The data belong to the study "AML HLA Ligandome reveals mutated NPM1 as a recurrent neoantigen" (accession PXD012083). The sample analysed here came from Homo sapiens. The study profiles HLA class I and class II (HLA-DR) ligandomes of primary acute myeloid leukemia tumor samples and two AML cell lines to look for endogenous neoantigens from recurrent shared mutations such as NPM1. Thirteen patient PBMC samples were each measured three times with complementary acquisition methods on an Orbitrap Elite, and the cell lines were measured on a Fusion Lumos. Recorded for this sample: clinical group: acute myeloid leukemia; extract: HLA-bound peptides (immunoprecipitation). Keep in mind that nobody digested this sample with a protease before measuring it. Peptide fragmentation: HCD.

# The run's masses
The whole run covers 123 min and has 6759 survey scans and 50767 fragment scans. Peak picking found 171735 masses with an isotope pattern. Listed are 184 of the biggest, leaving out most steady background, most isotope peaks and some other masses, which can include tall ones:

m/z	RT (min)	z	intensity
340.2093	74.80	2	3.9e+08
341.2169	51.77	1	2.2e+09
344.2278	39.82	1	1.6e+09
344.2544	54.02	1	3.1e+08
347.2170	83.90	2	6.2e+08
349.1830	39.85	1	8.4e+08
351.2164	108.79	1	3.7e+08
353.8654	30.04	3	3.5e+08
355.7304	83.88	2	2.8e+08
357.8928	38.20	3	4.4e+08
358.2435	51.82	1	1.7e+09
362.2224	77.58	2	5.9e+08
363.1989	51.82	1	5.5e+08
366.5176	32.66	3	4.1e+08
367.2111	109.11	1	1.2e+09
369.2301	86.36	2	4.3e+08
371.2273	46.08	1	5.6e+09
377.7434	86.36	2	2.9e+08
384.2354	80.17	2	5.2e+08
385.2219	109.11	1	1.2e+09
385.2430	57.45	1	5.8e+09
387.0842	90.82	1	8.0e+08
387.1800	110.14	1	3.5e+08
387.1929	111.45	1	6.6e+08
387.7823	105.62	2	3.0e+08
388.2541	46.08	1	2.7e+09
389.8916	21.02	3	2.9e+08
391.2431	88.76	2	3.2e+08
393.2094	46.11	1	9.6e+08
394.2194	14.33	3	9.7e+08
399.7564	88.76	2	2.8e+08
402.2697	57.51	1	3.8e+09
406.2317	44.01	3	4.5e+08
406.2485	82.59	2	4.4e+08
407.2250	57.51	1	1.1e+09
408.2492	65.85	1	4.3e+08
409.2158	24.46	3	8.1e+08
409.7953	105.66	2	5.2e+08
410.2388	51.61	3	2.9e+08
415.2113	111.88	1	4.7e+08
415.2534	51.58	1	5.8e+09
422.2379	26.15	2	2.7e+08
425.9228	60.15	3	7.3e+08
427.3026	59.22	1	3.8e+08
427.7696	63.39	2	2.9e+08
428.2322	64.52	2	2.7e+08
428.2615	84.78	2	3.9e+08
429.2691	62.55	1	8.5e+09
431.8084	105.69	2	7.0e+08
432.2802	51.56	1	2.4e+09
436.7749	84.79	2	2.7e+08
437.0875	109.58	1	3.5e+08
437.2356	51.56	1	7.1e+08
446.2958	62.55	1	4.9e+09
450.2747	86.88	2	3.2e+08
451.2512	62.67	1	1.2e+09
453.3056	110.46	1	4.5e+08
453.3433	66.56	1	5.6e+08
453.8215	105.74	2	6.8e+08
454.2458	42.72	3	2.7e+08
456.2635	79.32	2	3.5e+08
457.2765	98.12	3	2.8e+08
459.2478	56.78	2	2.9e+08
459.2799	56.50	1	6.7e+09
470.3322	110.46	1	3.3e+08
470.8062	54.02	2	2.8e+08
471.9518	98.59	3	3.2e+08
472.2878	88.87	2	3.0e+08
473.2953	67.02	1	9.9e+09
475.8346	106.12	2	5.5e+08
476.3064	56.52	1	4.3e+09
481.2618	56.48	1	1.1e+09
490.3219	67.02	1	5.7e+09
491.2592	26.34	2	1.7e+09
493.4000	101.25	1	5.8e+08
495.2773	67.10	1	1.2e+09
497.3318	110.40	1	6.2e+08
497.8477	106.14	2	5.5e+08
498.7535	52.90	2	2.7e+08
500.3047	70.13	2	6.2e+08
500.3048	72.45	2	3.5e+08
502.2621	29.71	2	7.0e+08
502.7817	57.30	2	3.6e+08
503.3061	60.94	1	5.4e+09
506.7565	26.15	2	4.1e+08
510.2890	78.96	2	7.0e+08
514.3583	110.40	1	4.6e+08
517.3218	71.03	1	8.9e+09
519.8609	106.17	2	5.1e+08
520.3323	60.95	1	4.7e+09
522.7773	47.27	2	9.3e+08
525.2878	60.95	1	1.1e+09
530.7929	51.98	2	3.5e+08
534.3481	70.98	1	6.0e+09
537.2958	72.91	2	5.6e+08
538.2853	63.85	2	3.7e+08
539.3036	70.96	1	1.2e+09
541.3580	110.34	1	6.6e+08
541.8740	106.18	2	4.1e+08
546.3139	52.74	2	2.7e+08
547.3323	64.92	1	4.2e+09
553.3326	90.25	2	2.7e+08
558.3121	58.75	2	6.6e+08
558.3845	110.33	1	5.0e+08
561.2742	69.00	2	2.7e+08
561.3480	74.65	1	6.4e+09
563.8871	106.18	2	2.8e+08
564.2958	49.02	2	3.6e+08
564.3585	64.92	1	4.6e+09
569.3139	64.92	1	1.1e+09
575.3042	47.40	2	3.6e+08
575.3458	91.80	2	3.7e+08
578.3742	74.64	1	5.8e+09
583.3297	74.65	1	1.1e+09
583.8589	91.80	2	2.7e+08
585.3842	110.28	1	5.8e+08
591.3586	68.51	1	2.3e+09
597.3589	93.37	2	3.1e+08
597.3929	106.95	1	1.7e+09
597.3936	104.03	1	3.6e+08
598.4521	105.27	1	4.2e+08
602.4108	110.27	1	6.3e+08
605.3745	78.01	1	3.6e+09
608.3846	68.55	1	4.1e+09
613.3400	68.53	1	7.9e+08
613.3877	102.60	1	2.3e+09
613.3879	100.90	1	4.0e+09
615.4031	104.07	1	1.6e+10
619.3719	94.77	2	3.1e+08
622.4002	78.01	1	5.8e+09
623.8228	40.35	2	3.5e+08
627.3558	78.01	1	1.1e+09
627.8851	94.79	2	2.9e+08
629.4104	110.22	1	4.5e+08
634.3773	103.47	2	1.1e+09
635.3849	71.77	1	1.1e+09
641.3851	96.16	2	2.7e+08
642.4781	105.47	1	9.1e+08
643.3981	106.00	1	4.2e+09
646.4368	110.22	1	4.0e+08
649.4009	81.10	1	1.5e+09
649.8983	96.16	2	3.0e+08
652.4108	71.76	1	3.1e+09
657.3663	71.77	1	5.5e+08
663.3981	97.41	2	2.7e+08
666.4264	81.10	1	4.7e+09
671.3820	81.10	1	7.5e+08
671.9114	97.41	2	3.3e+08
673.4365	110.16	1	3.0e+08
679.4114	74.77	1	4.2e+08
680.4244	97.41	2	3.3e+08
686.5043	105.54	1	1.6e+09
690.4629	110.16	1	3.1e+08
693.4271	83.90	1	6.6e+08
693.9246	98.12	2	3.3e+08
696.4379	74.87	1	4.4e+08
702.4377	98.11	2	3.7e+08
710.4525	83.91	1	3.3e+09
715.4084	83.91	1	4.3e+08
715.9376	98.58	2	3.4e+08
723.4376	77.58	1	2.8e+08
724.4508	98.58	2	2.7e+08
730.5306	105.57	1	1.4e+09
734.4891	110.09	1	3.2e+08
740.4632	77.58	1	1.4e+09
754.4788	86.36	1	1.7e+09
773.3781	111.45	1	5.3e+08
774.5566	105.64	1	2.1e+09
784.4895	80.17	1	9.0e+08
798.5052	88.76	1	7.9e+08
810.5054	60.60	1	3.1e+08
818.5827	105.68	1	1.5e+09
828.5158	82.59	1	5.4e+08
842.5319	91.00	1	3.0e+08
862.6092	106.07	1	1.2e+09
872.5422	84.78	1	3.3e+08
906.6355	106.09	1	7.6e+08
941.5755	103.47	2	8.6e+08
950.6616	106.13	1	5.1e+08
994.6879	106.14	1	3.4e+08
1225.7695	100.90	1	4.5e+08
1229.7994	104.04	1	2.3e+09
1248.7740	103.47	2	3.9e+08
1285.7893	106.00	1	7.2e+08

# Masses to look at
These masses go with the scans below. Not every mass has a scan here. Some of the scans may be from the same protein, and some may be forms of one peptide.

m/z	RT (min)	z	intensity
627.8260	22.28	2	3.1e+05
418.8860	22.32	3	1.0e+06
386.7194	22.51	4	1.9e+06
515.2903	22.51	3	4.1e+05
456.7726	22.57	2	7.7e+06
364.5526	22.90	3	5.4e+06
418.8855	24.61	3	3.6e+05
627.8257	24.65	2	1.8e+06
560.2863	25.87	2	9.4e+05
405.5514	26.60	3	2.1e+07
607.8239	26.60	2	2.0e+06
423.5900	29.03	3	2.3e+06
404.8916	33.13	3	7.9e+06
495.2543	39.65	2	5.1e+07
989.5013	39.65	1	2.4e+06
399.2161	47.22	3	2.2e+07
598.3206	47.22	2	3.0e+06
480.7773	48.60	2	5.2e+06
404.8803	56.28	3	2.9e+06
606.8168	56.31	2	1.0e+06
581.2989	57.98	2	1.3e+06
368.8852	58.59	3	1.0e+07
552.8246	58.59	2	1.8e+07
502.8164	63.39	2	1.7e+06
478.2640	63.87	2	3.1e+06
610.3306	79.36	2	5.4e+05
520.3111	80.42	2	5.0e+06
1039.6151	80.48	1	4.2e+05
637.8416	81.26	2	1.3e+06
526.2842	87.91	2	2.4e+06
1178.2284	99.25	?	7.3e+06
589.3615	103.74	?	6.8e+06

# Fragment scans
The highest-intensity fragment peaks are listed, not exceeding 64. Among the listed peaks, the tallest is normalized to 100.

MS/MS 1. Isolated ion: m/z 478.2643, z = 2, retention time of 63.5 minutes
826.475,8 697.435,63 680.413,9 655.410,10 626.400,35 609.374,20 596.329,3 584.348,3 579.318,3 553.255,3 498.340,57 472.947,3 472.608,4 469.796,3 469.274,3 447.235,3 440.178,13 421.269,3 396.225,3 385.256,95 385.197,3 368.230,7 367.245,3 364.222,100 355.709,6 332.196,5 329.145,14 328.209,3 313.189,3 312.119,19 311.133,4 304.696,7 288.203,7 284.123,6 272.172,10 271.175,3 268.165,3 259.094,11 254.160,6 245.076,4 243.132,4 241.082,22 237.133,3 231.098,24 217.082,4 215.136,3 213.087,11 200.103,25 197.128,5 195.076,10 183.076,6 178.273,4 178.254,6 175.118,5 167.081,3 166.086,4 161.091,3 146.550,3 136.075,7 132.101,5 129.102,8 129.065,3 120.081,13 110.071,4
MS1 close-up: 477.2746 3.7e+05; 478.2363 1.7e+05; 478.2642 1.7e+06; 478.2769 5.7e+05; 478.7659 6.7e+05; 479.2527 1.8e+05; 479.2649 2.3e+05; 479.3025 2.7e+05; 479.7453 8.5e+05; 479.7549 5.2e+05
Peptide: EEAQLPRL (prob. 99%)
Annotated peaks: 132.101 -> y1; 200.103 -> int AQ; 231.098 -> a2; 241.082 -> b2-H2O; 254.160 -> int PR; 259.094 -> b2; 271.175 -> y2-NH3; 288.203 -> y2; 311.133 -> int EAQ-H2O; 312.119 -> b3-H2O; 313.189 -> int AQL; 329.145 -> int EAQ; 367.245 -> y3-H2O; 368.230 -> y3-NH3; 385.256 -> y3; 440.178 -> b4-H2O; 498.340 -> y4; 553.255 -> b5-H2O; 609.374 -> y5-NH3; 626.400 -> y5; 680.413 -> y6-NH3; 697.435 -> y6; 826.475 -> y7

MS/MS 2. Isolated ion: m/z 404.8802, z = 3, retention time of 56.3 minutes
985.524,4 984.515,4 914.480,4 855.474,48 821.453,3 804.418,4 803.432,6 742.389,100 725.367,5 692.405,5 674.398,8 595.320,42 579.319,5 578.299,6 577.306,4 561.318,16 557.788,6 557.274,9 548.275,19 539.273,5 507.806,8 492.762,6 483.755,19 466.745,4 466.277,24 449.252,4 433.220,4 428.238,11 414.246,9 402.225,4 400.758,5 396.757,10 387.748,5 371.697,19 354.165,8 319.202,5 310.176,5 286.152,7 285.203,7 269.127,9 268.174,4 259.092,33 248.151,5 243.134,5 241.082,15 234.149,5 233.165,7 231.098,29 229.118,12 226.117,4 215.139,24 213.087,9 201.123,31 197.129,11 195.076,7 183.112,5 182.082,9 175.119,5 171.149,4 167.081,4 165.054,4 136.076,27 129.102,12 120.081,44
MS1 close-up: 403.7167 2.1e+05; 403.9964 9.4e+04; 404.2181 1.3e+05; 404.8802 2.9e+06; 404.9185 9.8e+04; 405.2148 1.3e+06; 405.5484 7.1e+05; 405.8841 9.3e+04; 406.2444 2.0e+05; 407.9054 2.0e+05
Peptide: VEELFERKY (prob. 99%)
Annotated peaks: 120.081 -> F immonium; 136.076 -> Y immonium; 182.082 -> y1; 201.123 -> a2; 215.139 -> int EL-CO; 229.118 -> b2; 231.098 -> int EE-CO; 241.082 -> int EE-H2O; 243.134 -> int EL; 259.092 -> int EE; 285.203 -> int RK; 286.152 -> int ER; 310.176 -> y2; 371.697 -> y5 2+; 414.246 -> int ERK; 428.238 -> y6 2+; 433.220 -> int FER; 449.252 -> y3-NH3; 466.277 -> y3; 483.755 -> y7-H2O 2+; 492.762 -> y7 2+; 548.275 -> y8-H2O 2+; 561.318 -> int FERK; 577.306 -> y4-H2O; 595.320 -> y4; 725.367 -> y5-NH3; 742.389 -> y5; 855.474 -> y6; 984.515 -> y7; 985.524 -> y7 iso1

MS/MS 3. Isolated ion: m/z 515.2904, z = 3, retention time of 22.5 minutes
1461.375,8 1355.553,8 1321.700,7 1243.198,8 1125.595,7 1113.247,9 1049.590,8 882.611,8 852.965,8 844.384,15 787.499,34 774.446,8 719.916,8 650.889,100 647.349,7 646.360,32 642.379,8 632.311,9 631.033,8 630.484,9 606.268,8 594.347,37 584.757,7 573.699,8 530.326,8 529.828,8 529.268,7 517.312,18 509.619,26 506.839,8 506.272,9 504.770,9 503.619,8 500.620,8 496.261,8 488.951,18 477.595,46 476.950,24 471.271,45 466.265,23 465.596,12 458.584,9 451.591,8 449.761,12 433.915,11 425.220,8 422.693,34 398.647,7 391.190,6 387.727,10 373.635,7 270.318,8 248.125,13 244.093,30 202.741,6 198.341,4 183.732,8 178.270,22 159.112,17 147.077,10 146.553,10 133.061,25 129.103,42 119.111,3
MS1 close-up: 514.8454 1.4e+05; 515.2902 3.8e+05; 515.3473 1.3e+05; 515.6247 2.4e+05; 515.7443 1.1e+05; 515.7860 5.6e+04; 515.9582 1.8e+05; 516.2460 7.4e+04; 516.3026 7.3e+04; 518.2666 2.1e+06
Peptide: DQLERKKETQRL (prob. 98%)
Annotated peaks: 244.093 -> b2; 387.727 -> y6 2+; 449.761 -> b7 2+; 476.950 -> y11 3+; 509.619 -> prec-NH3 3+; 517.312 -> y4; 529.828 -> y8 2+; 530.326 -> y8 2+ iso1; 594.347 -> y9 2+; 642.379 -> y10-NH3 2+; 646.360 -> y5; 650.889 -> y10 2+; 774.446 -> y6

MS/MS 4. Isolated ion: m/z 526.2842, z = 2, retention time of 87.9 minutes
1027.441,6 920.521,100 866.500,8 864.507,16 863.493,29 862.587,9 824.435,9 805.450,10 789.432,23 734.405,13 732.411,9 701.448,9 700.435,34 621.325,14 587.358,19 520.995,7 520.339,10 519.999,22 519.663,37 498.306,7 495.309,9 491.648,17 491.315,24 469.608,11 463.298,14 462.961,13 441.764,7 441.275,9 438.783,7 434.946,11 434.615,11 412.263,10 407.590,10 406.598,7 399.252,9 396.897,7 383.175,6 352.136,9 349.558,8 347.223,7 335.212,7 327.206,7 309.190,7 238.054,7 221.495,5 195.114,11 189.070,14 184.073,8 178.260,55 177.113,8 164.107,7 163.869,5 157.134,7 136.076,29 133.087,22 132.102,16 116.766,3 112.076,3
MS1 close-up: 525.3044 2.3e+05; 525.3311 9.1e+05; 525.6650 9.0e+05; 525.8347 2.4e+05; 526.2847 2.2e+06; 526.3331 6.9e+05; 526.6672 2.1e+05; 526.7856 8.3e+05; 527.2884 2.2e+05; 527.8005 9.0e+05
Peptide: MGYLRIADL (prob. 99%)
Annotated peaks: 132.102 -> y1; 136.076 -> Y immonium; 189.070 -> b2; 352.136 -> b3; 587.358 -> y5; 621.325 -> b5; 700.435 -> y6; 734.405 -> b6; 805.450 -> b7; 863.493 -> y7; 920.521 -> y8

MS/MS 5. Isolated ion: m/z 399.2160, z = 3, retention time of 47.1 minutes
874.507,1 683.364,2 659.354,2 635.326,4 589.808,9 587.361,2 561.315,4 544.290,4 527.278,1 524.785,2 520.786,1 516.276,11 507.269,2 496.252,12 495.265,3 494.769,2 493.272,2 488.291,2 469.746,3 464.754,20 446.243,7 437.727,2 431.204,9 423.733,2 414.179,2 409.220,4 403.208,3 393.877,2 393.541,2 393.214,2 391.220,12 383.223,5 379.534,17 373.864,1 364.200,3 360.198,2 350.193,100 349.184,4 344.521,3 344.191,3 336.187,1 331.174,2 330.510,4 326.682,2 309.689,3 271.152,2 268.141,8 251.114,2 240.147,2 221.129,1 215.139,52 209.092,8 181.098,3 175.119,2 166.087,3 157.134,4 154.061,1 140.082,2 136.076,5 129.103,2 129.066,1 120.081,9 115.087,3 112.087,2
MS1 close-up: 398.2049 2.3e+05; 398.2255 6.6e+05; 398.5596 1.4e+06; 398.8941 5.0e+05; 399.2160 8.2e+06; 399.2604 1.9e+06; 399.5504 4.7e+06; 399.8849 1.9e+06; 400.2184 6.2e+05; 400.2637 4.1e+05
Peptide: [-17.0265]-QRYLRSSRF (prob. 99%)
Annotated peaks: 112.087 -> R-NH3 immonium; 120.081 -> F immonium; 136.076 -> Y immonium; 166.087 -> y1; 240.147 -> a2; 251.114 -> b2-NH3; 268.141 -> b2; 326.682 -> y5 2+; 331.174 -> int RSS; 383.223 -> y6 2+; 393.214 -> prec-H2O 3+; 393.541 -> prec-NH3 3+; 393.877 -> prec-NH3 3+ iso1; 403.208 -> a3; 409.220 -> y3; 414.179 -> b3-NH3; 431.204 -> b3; 437.727 -> b7 2+; 464.754 -> y7 2+; 496.252 -> y4; 507.269 -> b8-NH3 2+; 544.290 -> b4; 635.326 -> y5-NH3; 683.364 -> b5-NH3

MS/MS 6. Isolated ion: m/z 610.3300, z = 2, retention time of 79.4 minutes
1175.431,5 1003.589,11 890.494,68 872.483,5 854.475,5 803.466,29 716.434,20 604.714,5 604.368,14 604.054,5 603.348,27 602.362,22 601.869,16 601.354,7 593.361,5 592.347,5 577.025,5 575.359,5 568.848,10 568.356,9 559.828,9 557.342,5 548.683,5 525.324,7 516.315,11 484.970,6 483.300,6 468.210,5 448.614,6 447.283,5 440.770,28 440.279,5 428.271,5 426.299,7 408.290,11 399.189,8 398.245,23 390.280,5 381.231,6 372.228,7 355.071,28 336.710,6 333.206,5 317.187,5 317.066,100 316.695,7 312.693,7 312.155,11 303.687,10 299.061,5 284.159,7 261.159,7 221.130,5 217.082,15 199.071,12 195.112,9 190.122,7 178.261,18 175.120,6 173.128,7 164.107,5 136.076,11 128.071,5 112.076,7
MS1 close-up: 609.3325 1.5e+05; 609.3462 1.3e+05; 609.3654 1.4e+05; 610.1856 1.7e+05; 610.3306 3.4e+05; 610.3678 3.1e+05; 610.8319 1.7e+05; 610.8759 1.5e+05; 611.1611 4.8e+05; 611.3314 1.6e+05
Peptide: ESISSLSELVR (prob. 99%)
Annotated peaks: 175.120 -> y1; 199.071 -> b2-H2O; 217.082 -> b2; 312.155 -> b3-H2O; 399.189 -> b4-H2O; 516.315 -> y4; 603.348 -> y5; 716.434 -> y6; 803.466 -> y7; 872.483 -> y8-H2O; 890.494 -> y8; 1003.589 -> y9

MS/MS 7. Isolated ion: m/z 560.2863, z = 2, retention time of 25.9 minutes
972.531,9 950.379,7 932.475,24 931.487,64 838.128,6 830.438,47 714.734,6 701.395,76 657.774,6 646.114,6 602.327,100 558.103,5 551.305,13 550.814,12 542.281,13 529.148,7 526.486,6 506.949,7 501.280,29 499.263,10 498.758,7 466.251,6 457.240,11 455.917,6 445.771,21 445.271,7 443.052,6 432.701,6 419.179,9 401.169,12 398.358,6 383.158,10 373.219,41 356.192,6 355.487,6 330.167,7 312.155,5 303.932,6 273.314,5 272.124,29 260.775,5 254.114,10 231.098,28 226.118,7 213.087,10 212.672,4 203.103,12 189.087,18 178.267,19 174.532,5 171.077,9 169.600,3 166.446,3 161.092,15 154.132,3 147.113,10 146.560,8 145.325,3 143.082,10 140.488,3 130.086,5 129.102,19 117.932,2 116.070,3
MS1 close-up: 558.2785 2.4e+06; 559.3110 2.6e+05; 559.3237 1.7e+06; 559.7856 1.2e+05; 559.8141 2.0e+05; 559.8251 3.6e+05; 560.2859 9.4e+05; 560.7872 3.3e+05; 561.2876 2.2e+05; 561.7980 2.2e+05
Peptide: STTEVTQPRT (prob. 99%)
Annotated peaks: 161.092 -> a2; 171.077 -> b2-H2O; 189.087 -> b2; 203.103 -> int TT; 213.087 -> int TE-H2O; 226.118 -> int QP; 231.098 -> int TE; 272.124 -> b3-H2O; 312.155 -> int TEV-H2O; 330.167 -> int TEV; 356.192 -> y3-NH3; 373.219 -> y3; 401.169 -> b4-H2O; 419.179 -> b4; 457.240 -> y8-H2O 2+; 466.251 -> y8 2+; 501.280 -> y4; 602.327 -> y5; 701.395 -> y6; 830.438 -> y7; 931.487 -> y8

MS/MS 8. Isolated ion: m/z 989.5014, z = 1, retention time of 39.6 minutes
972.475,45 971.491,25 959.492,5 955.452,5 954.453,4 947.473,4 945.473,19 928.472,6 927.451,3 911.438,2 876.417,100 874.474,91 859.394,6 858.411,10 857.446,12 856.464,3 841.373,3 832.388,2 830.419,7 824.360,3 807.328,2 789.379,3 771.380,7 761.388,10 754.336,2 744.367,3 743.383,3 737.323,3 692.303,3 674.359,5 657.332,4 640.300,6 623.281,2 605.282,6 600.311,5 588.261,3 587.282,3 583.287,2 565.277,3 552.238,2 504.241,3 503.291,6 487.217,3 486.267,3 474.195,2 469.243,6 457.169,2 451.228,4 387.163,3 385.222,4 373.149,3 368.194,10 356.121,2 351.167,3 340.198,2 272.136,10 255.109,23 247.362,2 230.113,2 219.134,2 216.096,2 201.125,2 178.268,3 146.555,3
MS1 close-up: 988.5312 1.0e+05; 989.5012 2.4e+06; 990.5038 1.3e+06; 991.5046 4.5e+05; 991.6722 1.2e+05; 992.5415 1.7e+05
Peptide: DRLTNGNSL (prob. 99%)
Annotated peaks: 201.125 -> y2-H2O; 216.096 -> int TN; 219.134 -> y2; 272.136 -> b2; 373.149 -> int NGNS; 385.222 -> b3; 387.163 -> int TNGN; 469.243 -> b4-NH3; 486.267 -> b4; 487.217 -> y5-NH3; 504.241 -> y5; 583.287 -> b5-NH3; 587.282 -> y6-H2O; 588.261 -> y6-NH3; 600.311 -> b5; 605.282 -> y6; 640.300 -> b6-NH3; 657.332 -> b6; 743.383 -> a7; 771.380 -> b7; 830.419 -> a8; 841.373 -> b8-NH3; 856.464 -> y8-H2O; 857.446 -> y8-NH3; 858.411 -> b8; 874.474 -> y8; 971.491 -> prec-H2O; 972.475 -> prec-NH3

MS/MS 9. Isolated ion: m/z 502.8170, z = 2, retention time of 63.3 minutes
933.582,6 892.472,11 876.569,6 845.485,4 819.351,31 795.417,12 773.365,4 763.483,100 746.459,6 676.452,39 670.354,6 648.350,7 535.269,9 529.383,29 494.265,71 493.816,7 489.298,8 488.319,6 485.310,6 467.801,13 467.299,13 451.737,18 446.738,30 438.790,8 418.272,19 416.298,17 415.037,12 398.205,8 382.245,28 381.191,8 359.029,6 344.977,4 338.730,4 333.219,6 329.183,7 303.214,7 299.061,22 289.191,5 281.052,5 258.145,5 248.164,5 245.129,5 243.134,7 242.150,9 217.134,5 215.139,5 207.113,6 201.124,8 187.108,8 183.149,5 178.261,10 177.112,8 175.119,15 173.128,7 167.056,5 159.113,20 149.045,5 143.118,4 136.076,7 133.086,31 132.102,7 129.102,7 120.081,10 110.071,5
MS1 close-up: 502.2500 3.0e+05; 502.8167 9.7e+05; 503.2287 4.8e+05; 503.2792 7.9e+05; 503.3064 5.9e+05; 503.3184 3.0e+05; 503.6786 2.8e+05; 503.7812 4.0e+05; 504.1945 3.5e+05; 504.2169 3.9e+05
Peptide: AGISFIIKR (prob. 99%)
Annotated peaks: 120.081 -> F immonium; 175.119 -> y1; 242.150 -> b3; 258.145 -> int GIS; 303.214 -> y2; 329.183 -> b4; 338.730 -> y5 2+; 382.245 -> y6 2+; 416.298 -> y3; 438.790 -> y7 2+; 467.299 -> y8 2+; 467.801 -> y8 2+ iso1; 493.816 -> prec-H2O 2+; 529.383 -> y4; 676.452 -> y5; 746.459 -> y6-NH3; 763.483 -> y6; 876.569 -> y7; 933.582 -> y8

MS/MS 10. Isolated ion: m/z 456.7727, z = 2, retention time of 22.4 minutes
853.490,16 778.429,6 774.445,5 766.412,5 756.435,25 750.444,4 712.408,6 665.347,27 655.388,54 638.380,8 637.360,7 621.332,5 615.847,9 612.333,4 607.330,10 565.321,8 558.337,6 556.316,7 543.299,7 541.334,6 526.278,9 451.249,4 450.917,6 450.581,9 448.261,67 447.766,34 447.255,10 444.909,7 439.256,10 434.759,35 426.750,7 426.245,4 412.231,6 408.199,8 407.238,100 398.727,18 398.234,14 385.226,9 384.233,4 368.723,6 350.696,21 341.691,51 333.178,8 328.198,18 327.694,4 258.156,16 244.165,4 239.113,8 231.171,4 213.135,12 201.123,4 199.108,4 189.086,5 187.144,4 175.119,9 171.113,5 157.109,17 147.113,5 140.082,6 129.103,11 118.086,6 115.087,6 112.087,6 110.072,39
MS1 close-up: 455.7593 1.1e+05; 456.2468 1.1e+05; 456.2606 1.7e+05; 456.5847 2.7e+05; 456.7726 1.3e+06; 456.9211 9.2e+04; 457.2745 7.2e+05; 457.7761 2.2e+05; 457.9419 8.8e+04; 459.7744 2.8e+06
Peptide: RTPGNRIV (prob. 99%)
Annotated peaks: 112.087 -> R-NH3 immonium; 118.086 -> y1; 171.113 -> int TP-CO; 199.108 -> int TP; 231.171 -> y2; 258.156 -> b2; 328.198 -> y6 2+; 333.178 -> b6-NH3 2+; 341.691 -> b6 2+; 384.233 -> a4; 398.234 -> b7 2+; 412.231 -> b4; 447.766 -> prec-H2O 2+; 448.261 -> prec-NH3 2+; 526.278 -> b5; 558.337 -> y5; 655.388 -> y6; 665.347 -> b6-NH3; 756.435 -> y7; 778.429 -> b7-NH3

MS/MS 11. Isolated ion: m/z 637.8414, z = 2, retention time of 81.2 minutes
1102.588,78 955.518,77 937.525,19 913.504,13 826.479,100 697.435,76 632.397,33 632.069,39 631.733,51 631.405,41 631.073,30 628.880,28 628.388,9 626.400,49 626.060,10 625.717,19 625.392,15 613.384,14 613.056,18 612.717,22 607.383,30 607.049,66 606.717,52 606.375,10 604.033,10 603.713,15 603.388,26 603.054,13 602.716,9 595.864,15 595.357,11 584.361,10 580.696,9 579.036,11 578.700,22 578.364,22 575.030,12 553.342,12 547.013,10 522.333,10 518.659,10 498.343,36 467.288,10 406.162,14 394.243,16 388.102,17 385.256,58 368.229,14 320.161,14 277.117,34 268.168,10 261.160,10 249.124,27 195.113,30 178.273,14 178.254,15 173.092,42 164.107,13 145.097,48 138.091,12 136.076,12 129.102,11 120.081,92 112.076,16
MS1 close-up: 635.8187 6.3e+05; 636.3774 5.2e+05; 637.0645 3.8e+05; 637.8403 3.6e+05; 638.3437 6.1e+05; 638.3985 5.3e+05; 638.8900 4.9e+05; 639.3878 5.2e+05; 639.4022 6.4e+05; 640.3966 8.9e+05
Compared with scan 1, this peptide measures about 319.15 Da heavier. Shared peaks include scan 1's y3, y4, y5, y6 and y7.
Peptide: TAFEEAQLPRL (prob. 99%)
Annotated peaks: 120.081 -> F immonium; 145.097 -> a2; 173.092 -> b2; 249.124 -> int FE-CO; 277.117 -> int FE; 320.161 -> b3; 368.229 -> y3-NH3; 385.256 -> y3; 406.162 -> int FEE; 498.343 -> y4; 626.400 -> y5; 697.435 -> y6; 826.479 -> y7; 955.518 -> y8; 1102.588 -> y9

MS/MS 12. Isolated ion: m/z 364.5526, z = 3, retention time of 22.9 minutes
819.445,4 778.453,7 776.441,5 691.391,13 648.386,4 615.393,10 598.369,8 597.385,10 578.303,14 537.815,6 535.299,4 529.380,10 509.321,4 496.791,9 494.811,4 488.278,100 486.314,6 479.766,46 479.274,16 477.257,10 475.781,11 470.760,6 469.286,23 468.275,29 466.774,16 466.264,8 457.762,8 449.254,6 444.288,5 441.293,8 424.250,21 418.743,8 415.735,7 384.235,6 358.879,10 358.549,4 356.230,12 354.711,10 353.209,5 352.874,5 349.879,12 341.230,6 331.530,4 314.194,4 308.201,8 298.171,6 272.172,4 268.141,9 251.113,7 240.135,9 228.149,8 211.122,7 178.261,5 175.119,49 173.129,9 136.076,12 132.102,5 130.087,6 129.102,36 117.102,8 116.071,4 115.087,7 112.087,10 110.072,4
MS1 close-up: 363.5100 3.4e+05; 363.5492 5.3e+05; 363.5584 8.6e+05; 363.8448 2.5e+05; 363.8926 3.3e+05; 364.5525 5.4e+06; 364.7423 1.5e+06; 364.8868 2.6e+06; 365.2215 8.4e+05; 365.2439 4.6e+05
Peptide: VQRLTYRR (prob. 99%)
Annotated peaks: 112.087 -> R-NH3 immonium; 136.076 -> Y immonium; 175.119 -> y1; 298.171 -> y4 2+; 314.194 -> y2-NH3; 331.530 -> y7 3+; 354.711 -> y5 2+; 358.549 -> prec-H2O 3+; 358.879 -> prec-NH3 3+; 384.235 -> b3; 424.250 -> y6-NH3 2+; 477.257 -> y3-NH3; 488.278 -> y7-NH3 2+; 496.791 -> y7 2+; 578.303 -> y4-NH3; 598.369 -> b5; 691.391 -> y5-NH3

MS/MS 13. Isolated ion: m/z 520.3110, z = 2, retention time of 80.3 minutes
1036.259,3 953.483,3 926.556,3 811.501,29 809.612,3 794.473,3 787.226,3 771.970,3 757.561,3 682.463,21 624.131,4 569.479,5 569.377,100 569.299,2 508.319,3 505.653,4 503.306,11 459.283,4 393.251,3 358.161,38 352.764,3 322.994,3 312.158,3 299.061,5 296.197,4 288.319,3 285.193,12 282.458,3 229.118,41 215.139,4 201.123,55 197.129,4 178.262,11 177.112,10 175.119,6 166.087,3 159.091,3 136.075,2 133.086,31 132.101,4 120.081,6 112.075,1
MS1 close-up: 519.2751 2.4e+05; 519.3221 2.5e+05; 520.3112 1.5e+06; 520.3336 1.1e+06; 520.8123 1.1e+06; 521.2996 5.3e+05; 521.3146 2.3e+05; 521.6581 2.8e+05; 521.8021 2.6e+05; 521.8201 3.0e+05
Peptide: DLEIPVVVR (prob. 95%)
Annotated peaks: 175.119 -> y1; 197.129 -> int PV; 201.123 -> a2; 229.118 -> b2; 285.193 -> y5 2+; 296.197 -> int PVV; 358.161 -> b3; 569.377 -> y5; 682.463 -> y6; 794.473 -> y7-NH3; 811.501 -> y7

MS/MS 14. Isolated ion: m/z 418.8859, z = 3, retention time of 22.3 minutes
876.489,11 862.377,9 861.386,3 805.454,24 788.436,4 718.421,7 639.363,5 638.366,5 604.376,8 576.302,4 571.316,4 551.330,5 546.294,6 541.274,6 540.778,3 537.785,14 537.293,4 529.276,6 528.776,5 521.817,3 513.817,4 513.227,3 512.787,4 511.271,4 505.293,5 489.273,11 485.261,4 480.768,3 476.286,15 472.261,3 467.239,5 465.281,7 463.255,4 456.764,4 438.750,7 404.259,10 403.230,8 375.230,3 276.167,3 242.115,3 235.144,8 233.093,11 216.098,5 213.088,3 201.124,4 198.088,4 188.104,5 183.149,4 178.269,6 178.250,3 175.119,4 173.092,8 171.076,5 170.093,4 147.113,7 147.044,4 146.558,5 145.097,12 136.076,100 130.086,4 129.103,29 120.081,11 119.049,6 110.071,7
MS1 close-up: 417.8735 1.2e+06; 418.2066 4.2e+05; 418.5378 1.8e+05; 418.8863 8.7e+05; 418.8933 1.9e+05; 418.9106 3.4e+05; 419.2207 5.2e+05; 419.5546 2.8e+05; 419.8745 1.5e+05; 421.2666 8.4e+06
Peptide: YNTASNKTRLS (prob. 99%)
Annotated peaks: 136.076 -> Y immonium; 145.097 -> int TA-CO; 173.092 -> int TA; 188.104 -> int NT-CO; 198.088 -> int NT-H2O; 201.124 -> y2-H2O; 216.098 -> int NT; 403.230 -> y7 2+; 438.750 -> y8 2+; 476.286 -> y4; 489.273 -> y9 2+; 537.293 -> y10-H2O 2+; 537.785 -> y10-NH3 2+; 546.294 -> y10 2+; 604.376 -> y5; 718.421 -> y6; 805.454 -> y7; 876.489 -> y8

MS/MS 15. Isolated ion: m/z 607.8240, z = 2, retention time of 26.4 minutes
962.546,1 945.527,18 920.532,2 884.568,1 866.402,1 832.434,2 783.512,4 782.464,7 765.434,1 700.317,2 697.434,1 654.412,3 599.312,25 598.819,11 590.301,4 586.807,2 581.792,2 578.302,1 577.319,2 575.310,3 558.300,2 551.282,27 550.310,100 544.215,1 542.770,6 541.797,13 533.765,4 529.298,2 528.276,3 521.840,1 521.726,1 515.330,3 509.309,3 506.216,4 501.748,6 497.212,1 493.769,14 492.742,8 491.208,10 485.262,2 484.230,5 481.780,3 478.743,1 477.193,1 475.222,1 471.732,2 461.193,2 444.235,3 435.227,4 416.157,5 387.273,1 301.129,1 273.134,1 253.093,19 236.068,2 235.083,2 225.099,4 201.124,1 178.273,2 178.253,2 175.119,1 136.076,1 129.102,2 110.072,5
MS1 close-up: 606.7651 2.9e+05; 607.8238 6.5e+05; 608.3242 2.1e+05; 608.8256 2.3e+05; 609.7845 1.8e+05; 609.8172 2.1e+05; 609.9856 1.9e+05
Peptide: DHYQRQRVL (prob. 99%)
Annotated peaks: 110.072 -> H immonium; 136.076 -> Y immonium; 225.099 -> a2; 235.083 -> b2-H2O; 253.093 -> b2; 273.134 -> int HY-CO; 301.129 -> int HY; 387.273 -> y3; 416.157 -> b3; 481.780 -> y7 2+; 484.230 -> b7-NH3 2+; 492.742 -> b7 2+; 515.330 -> y4; 533.765 -> b8-NH3 2+; 541.797 -> y8-NH3 2+; 544.215 -> b4; 550.310 -> y8 2+; 598.819 -> prec-H2O 2+; 599.312 -> prec-NH3 2+; 654.412 -> y5-NH3; 700.317 -> b5; 782.464 -> y6-NH3; 945.527 -> y7-NH3; 962.546 -> y7

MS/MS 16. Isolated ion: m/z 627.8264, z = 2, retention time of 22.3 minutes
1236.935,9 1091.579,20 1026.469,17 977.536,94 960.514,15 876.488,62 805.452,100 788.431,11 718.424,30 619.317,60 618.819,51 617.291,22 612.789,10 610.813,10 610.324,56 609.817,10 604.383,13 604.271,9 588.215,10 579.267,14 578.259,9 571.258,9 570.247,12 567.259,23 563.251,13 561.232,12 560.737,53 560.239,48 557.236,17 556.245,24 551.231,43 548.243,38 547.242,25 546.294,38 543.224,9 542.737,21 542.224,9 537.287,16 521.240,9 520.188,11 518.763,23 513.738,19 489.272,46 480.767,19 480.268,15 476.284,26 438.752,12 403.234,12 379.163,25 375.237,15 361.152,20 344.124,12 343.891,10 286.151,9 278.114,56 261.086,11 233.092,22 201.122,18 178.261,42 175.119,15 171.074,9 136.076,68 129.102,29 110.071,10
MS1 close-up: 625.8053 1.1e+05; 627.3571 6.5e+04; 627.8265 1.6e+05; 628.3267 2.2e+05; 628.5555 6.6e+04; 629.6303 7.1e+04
The same neutral mass as scan 14, in a different charge state and at about the same time. Recurring here: scan 14's y5, y6, y7, y7 2+, y8, y8 2+, y9 2+ and y10 2+.
Peptide: YNTASNKTRLS (prob. 99%)
Annotated peaks: 136.076 -> Y immonium; 201.122 -> y2-H2O; 261.086 -> b2-NH3; 278.114 -> b2; 361.152 -> b3-H2O; 375.237 -> y3; 379.163 -> b3; 403.234 -> y7 2+; 438.752 -> y8 2+; 476.284 -> y4; 480.268 -> y9-H2O 2+; 480.767 -> y9-NH3 2+; 489.272 -> y9 2+; 518.763 -> b9 2+; 537.287 -> y10-H2O 2+; 546.294 -> y10 2+; 604.383 -> y5; 618.819 -> prec-H2O 2+; 619.317 -> prec-NH3 2+; 718.424 -> y6; 788.431 -> y7-NH3; 805.452 -> y7; 876.488 -> y8; 960.514 -> y9-NH3; 977.536 -> y9; 1091.579 -> y10

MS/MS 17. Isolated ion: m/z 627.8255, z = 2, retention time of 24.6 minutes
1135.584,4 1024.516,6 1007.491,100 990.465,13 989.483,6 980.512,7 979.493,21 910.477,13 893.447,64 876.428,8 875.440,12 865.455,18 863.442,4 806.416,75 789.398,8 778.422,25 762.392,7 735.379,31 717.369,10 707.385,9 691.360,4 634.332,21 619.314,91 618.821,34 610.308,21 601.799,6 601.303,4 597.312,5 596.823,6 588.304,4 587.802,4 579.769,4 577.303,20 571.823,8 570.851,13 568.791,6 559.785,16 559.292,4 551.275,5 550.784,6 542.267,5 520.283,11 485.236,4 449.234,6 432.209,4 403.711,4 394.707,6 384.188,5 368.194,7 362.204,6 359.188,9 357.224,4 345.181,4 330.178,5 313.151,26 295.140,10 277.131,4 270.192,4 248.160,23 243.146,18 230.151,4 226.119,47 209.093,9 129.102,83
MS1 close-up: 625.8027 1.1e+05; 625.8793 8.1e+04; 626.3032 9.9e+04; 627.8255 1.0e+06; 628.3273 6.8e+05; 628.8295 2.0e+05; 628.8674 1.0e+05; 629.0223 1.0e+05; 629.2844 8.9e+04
Peptide: RLSYNTASNKT (prob. 99%)
Annotated peaks: 230.151 -> y2-H2O; 243.146 -> int NK; 248.160 -> y2; 270.192 -> b2; 330.178 -> int SNK; 357.224 -> b3; 359.188 -> b6-H2O 2+; 362.204 -> y3; 368.194 -> b6 2+; 394.707 -> b7-H2O 2+; 403.711 -> b7 2+; 432.209 -> y4-NH3; 449.234 -> y4; 520.283 -> b4; 559.292 -> b10-H2O 2+; 559.785 -> b10-NH3 2+; 618.821 -> prec-H2O 2+; 619.314 -> prec-NH3 2+; 634.332 -> b5; 707.385 -> a6; 717.369 -> b6-H2O; 735.379 -> b6; 778.422 -> a7; 806.416 -> b7; 865.455 -> a8; 875.440 -> b8-H2O; 876.428 -> b8-NH3; 893.447 -> b8; 979.493 -> a9; 989.483 -> b9-H2O; 990.465 -> b9-NH3; 1007.491 -> b9; 1135.584 -> b10

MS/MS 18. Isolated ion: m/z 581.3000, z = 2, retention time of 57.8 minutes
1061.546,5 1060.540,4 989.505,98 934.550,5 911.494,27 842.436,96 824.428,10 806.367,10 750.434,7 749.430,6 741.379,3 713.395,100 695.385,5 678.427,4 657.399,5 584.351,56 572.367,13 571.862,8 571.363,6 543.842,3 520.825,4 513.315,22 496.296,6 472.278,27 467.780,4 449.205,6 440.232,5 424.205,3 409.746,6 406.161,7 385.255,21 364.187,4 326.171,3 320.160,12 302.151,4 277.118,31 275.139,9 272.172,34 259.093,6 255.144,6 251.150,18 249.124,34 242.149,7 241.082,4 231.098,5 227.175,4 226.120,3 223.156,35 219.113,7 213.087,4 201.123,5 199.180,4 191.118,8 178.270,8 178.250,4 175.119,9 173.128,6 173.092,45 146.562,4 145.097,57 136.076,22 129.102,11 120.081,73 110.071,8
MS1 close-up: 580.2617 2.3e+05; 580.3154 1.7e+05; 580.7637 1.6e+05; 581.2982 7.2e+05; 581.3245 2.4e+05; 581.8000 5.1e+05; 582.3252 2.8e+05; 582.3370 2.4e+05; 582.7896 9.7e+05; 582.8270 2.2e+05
Compared with scan 11, this peptide measures about 113.08 Da lighter. The peaks in common include that scan's b2 and b3. Moved by the same mass: that scan's y3 to 272.172 (y2 here), y4 to 385.255 (y3 here), y5 to 513.315 (y4 here), y6 to 584.351 (y5 here), y7 to 713.395 (y6 here).
Peptide: TAFEEAQLPR (prob. 99%)
Annotated peaks: 120.081 -> F immonium; 145.097 -> a2; 173.092 -> b2; 175.119 -> y1; 191.118 -> int AF-CO; 219.113 -> int AF; 231.098 -> int EE-CO; 241.082 -> int EE-H2O; 242.149 -> int QL; 249.124 -> int FE-CO; 255.144 -> y2-NH3; 259.093 -> int EE; 272.172 -> y2; 277.118 -> int FE; 302.151 -> b3-H2O; 320.160 -> b3; 385.255 -> y3; 406.161 -> int FEE; 449.205 -> b4; 513.315 -> y4; 584.351 -> y5; 695.385 -> y6-H2O; 713.395 -> y6; 824.428 -> y7-H2O; 842.436 -> y7; 989.505 -> y8; 1060.540 -> y9; 1061.546 -> y9 iso1

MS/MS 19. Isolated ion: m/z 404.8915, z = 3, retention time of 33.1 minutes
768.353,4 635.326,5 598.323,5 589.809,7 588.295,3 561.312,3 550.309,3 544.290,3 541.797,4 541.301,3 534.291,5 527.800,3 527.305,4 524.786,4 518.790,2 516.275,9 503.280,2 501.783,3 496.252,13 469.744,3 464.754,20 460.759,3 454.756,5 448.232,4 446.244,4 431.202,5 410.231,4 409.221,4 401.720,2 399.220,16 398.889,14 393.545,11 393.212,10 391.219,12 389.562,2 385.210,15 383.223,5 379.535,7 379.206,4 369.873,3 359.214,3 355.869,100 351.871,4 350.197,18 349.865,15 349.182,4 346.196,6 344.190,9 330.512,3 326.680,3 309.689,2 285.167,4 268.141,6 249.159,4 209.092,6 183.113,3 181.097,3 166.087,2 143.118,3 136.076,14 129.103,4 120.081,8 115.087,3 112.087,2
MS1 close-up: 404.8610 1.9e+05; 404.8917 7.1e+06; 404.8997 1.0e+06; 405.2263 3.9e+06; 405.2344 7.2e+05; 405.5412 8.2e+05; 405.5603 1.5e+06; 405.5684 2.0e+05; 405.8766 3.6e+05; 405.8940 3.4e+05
Relative to scan 5, this peptide measures about 17.03 Da heavier. Recurring here: that scan's y1, y3, y4, y5 2+, y6 2+ and y7 2+. Moved by the same mass, divided by the ion's charge: scan 5's b2 to 285.167, b3 to 448.232, b4 to 561.312, b7 2+ to 446.244.
Peptide: QRYLRSSRF (prob. 99%)
Annotated peaks: 112.087 -> R-NH3 immonium; 120.081 -> F immonium; 136.076 -> Y immonium; 166.087 -> y1; 268.141 -> b2-NH3; 285.167 -> b2; 326.680 -> y5 2+; 359.214 -> b5 2+; 383.223 -> y6 2+; 398.889 -> prec-H2O 3+; 399.220 -> prec-NH3 3+; 409.221 -> y3; 431.202 -> b3-NH3; 446.244 -> b7 2+; 448.232 -> b3; 464.754 -> y7 2+; 496.252 -> y4; 534.291 -> y8-NH3 2+; 544.290 -> b4-NH3; 561.312 -> b4; 635.326 -> y5-NH3

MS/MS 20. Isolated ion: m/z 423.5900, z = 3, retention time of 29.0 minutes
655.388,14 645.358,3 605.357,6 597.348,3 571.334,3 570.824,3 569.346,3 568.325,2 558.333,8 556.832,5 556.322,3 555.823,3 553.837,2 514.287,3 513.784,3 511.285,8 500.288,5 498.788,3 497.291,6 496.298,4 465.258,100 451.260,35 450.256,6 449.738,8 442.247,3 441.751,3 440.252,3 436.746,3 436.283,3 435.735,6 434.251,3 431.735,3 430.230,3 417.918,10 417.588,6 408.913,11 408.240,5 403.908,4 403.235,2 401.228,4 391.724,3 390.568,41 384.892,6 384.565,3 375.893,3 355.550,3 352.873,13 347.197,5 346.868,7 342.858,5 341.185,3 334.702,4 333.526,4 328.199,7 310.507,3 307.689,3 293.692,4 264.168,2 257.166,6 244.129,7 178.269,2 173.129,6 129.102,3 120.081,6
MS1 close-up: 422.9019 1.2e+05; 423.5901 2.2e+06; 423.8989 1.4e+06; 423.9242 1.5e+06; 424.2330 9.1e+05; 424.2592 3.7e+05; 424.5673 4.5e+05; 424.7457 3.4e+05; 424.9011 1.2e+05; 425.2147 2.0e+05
Compared with scan 10, the neutral mass is about 356.22 Da heavier. Shared peaks include that scan's y5, y6 and y6 2+.
Peptide: RLSRTPGNRIV (prob. 99%)
Annotated peaks: 257.166 -> b4 2+; 307.689 -> b5 2+; 328.199 -> y6 2+; 417.588 -> prec-H2O 3+; 417.918 -> prec-NH3 3+; 441.751 -> b8 2+; 496.298 -> b4-NH3; 500.288 -> y9 2+; 511.285 -> b9-NH3 2+; 556.832 -> y10 2+; 558.333 -> y5; 597.348 -> b5-NH3; 655.388 -> y6

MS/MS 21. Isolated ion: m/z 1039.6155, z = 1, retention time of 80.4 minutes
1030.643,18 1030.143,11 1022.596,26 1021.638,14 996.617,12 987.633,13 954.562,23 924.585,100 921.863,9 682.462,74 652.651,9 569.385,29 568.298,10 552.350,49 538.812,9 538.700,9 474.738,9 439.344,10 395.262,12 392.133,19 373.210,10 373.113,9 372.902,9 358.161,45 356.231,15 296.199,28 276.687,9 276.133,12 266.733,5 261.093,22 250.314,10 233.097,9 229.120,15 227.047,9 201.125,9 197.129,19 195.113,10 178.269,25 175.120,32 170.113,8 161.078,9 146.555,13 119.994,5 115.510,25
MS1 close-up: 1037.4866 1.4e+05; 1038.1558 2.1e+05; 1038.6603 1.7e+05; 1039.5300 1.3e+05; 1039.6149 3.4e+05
The same neutral mass as scan 13, in a different charge state and at about the same time. Shared peaks include that scan's b2, b3, y1, y5 and y6.
Peptide: DLEIPVVVR (prob. 99%)
Annotated peaks: 175.120 -> y1; 197.129 -> int PV; 201.125 -> a2; 229.120 -> b2; 296.199 -> int PVV; 358.161 -> b3; 552.350 -> y5-NH3; 568.298 -> b5; 569.385 -> y5; 682.462 -> y6; 924.585 -> y8; 1022.596 -> prec-NH3

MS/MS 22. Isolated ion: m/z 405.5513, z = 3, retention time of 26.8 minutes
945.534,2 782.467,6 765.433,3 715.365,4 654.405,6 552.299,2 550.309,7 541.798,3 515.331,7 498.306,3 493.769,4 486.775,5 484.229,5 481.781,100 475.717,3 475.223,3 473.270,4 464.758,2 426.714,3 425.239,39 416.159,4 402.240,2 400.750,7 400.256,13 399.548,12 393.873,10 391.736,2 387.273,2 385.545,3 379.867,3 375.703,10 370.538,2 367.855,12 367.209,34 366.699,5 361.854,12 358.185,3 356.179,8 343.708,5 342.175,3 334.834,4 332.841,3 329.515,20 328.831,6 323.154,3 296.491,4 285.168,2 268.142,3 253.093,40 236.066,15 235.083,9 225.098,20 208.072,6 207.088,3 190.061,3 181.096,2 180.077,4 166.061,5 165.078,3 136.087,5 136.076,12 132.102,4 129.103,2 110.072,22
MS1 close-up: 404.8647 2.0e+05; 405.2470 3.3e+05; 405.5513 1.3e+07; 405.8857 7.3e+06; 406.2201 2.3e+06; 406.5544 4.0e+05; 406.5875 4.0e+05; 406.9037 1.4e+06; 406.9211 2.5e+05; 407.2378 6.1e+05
The same neutral mass as scan 15, in a different charge state and at about the same time. The peaks in common include scan 15's b2, b3, y3, y4, y7 2+ and y8 2+.
Peptide: DHYQRQRVL (prob. 99%)
Annotated peaks: 110.072 -> H immonium; 132.102 -> y1; 136.076 -> Y immonium; 225.098 -> a2; 235.083 -> b2-H2O; 253.093 -> b2; 285.168 -> int QR; 367.209 -> y8 3+; 387.273 -> y3; 391.736 -> y6-NH3 2+; 399.548 -> prec-H2O 3+; 416.159 -> b3; 473.270 -> y7-NH3 2+; 481.781 -> y7 2+; 484.229 -> b7-NH3 2+; 498.306 -> y4-NH3; 515.331 -> y4; 541.798 -> y8-NH3 2+; 550.309 -> y8 2+; 654.405 -> y5-NH3; 782.467 -> y6-NH3; 945.534 -> y7-NH3

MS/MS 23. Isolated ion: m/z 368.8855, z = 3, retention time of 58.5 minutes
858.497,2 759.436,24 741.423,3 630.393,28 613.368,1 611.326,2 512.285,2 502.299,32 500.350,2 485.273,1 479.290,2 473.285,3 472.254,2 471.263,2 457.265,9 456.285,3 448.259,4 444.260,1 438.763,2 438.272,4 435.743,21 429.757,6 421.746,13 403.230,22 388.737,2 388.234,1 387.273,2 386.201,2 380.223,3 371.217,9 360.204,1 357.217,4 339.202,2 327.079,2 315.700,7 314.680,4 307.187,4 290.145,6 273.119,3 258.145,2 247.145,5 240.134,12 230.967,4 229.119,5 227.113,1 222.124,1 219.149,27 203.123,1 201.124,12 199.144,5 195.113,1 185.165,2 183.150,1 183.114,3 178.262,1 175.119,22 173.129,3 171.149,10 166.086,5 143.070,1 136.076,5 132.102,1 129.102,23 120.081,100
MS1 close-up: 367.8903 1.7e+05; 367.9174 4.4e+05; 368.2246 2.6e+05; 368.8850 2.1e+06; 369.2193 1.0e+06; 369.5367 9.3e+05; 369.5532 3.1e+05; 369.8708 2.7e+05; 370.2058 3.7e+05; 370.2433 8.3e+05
Peptide: FVVEKVLDR (prob. 99%)
Annotated peaks: 120.081 -> F immonium; 171.149 -> int VV-CO; 175.119 -> y1; 199.144 -> int VV; 201.124 -> int VE-CO; 219.149 -> a2; 229.119 -> int VE; 240.134 -> int EK-H2O; 247.145 -> b2; 258.145 -> int EK; 273.119 -> y2-NH3; 290.145 -> y2; 307.187 -> y5-NH3 2+; 315.700 -> y5 2+; 371.217 -> y6-H2O 2+; 380.223 -> y6 2+; 386.201 -> y3-NH3; 403.230 -> y3; 429.757 -> y7 2+; 456.285 -> int VVEK; 479.290 -> y8 2+; 485.273 -> y4-NH3; 502.299 -> y4; 613.368 -> y5-NH3; 630.393 -> y5; 741.423 -> y6-H2O; 759.436 -> y6; 858.497 -> y7

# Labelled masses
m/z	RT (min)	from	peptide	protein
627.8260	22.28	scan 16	YNTASNKTRLS	RPL34
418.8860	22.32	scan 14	YNTASNKTRLS	RPL34
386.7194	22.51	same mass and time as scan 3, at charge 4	DQLERKKETQRL	CCDC124
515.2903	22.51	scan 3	DQLERKKETQRL	CCDC124
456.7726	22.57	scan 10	RTPGNRIV	RPL34
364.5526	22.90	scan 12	VQRLTYRR	RPL34
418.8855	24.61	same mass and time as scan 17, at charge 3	RLSYNTASNKT	RPL34
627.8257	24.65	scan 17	RLSYNTASNKT	RPL34
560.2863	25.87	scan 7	STTEVTQPRT	GTF2I
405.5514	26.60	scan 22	DHYQRQRVL	PPRC1
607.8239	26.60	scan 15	DHYQRQRVL	PPRC1
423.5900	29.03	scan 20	RLSRTPGNRIV	RPL34
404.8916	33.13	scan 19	QRYLRSSRF	PDE7A
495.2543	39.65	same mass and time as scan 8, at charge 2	DRLTNGNSL	PDE7A (or a close relative)
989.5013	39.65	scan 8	DRLTNGNSL	PDE7A (or a close relative)
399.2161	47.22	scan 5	[-17.0265]-QRYLRSSRF	PDE7A
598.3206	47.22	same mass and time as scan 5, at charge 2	[-17.0265]-QRYLRSSRF	PDE7A
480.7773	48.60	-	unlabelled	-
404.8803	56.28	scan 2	VEELFERKY	GTF2I
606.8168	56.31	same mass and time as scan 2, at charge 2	VEELFERKY	GTF2I
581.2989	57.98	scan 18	TAFEEAQLPR	CCDC124
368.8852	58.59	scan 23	FVVEKVLDR	CBX3
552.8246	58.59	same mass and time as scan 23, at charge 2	FVVEKVLDR	CBX3
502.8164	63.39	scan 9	AGISFIIKR	GTF2I
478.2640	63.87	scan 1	EEAQLPRL	CCDC124
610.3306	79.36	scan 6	ESISSLSELVR	PPRC1
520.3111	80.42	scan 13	DLEIPVVVR	PPRC1
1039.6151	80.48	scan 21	DLEIPVVVR	PPRC1
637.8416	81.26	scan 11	TAFEEAQLPRL	CCDC124
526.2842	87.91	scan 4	MGYLRIADL	LAPTM5
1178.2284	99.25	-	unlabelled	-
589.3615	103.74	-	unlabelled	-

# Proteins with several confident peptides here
- Scans 1, 3, 11 and 18: 4 peptides of Coiled-coil domain-containing protein 124 (CCDC124, Q96CT7). These scans cover residues 62-73 and 174-184 of its 223 residues.
- Scans 2, 7 and 9: 3 peptides of General transcription factor II-I (GTF2I, P78347). These scans cover residues 178-186, 365-373 and 547-556 of its 998 residues.
- Scans 5, 8 and 19: 2 peptides of High affinity 3',5'-cyclic-AMP phosphodiesterase 7A (PDE7A, Q13946). These scans cover residues 115-123 and 162-170 of its 482 residues. 1 of the peptides could also come from a close relative.
- Scans 6, 13, 15, 21 and 22: 3 peptides of Peroxisome proliferator-activated receptor gamma coactivator-related protein 1 (PPRC1, Q5VV67). These scans cover residues 300-310, 358-366 and 1525-1533 of its 1664 residues.
- Scans 10, 12, 14, 16, 17 and 20: 5 peptides of Large ribosomal subunit protein eL34 (RPL34, P49207). These scans cover residues 2-31 of its 117 residues.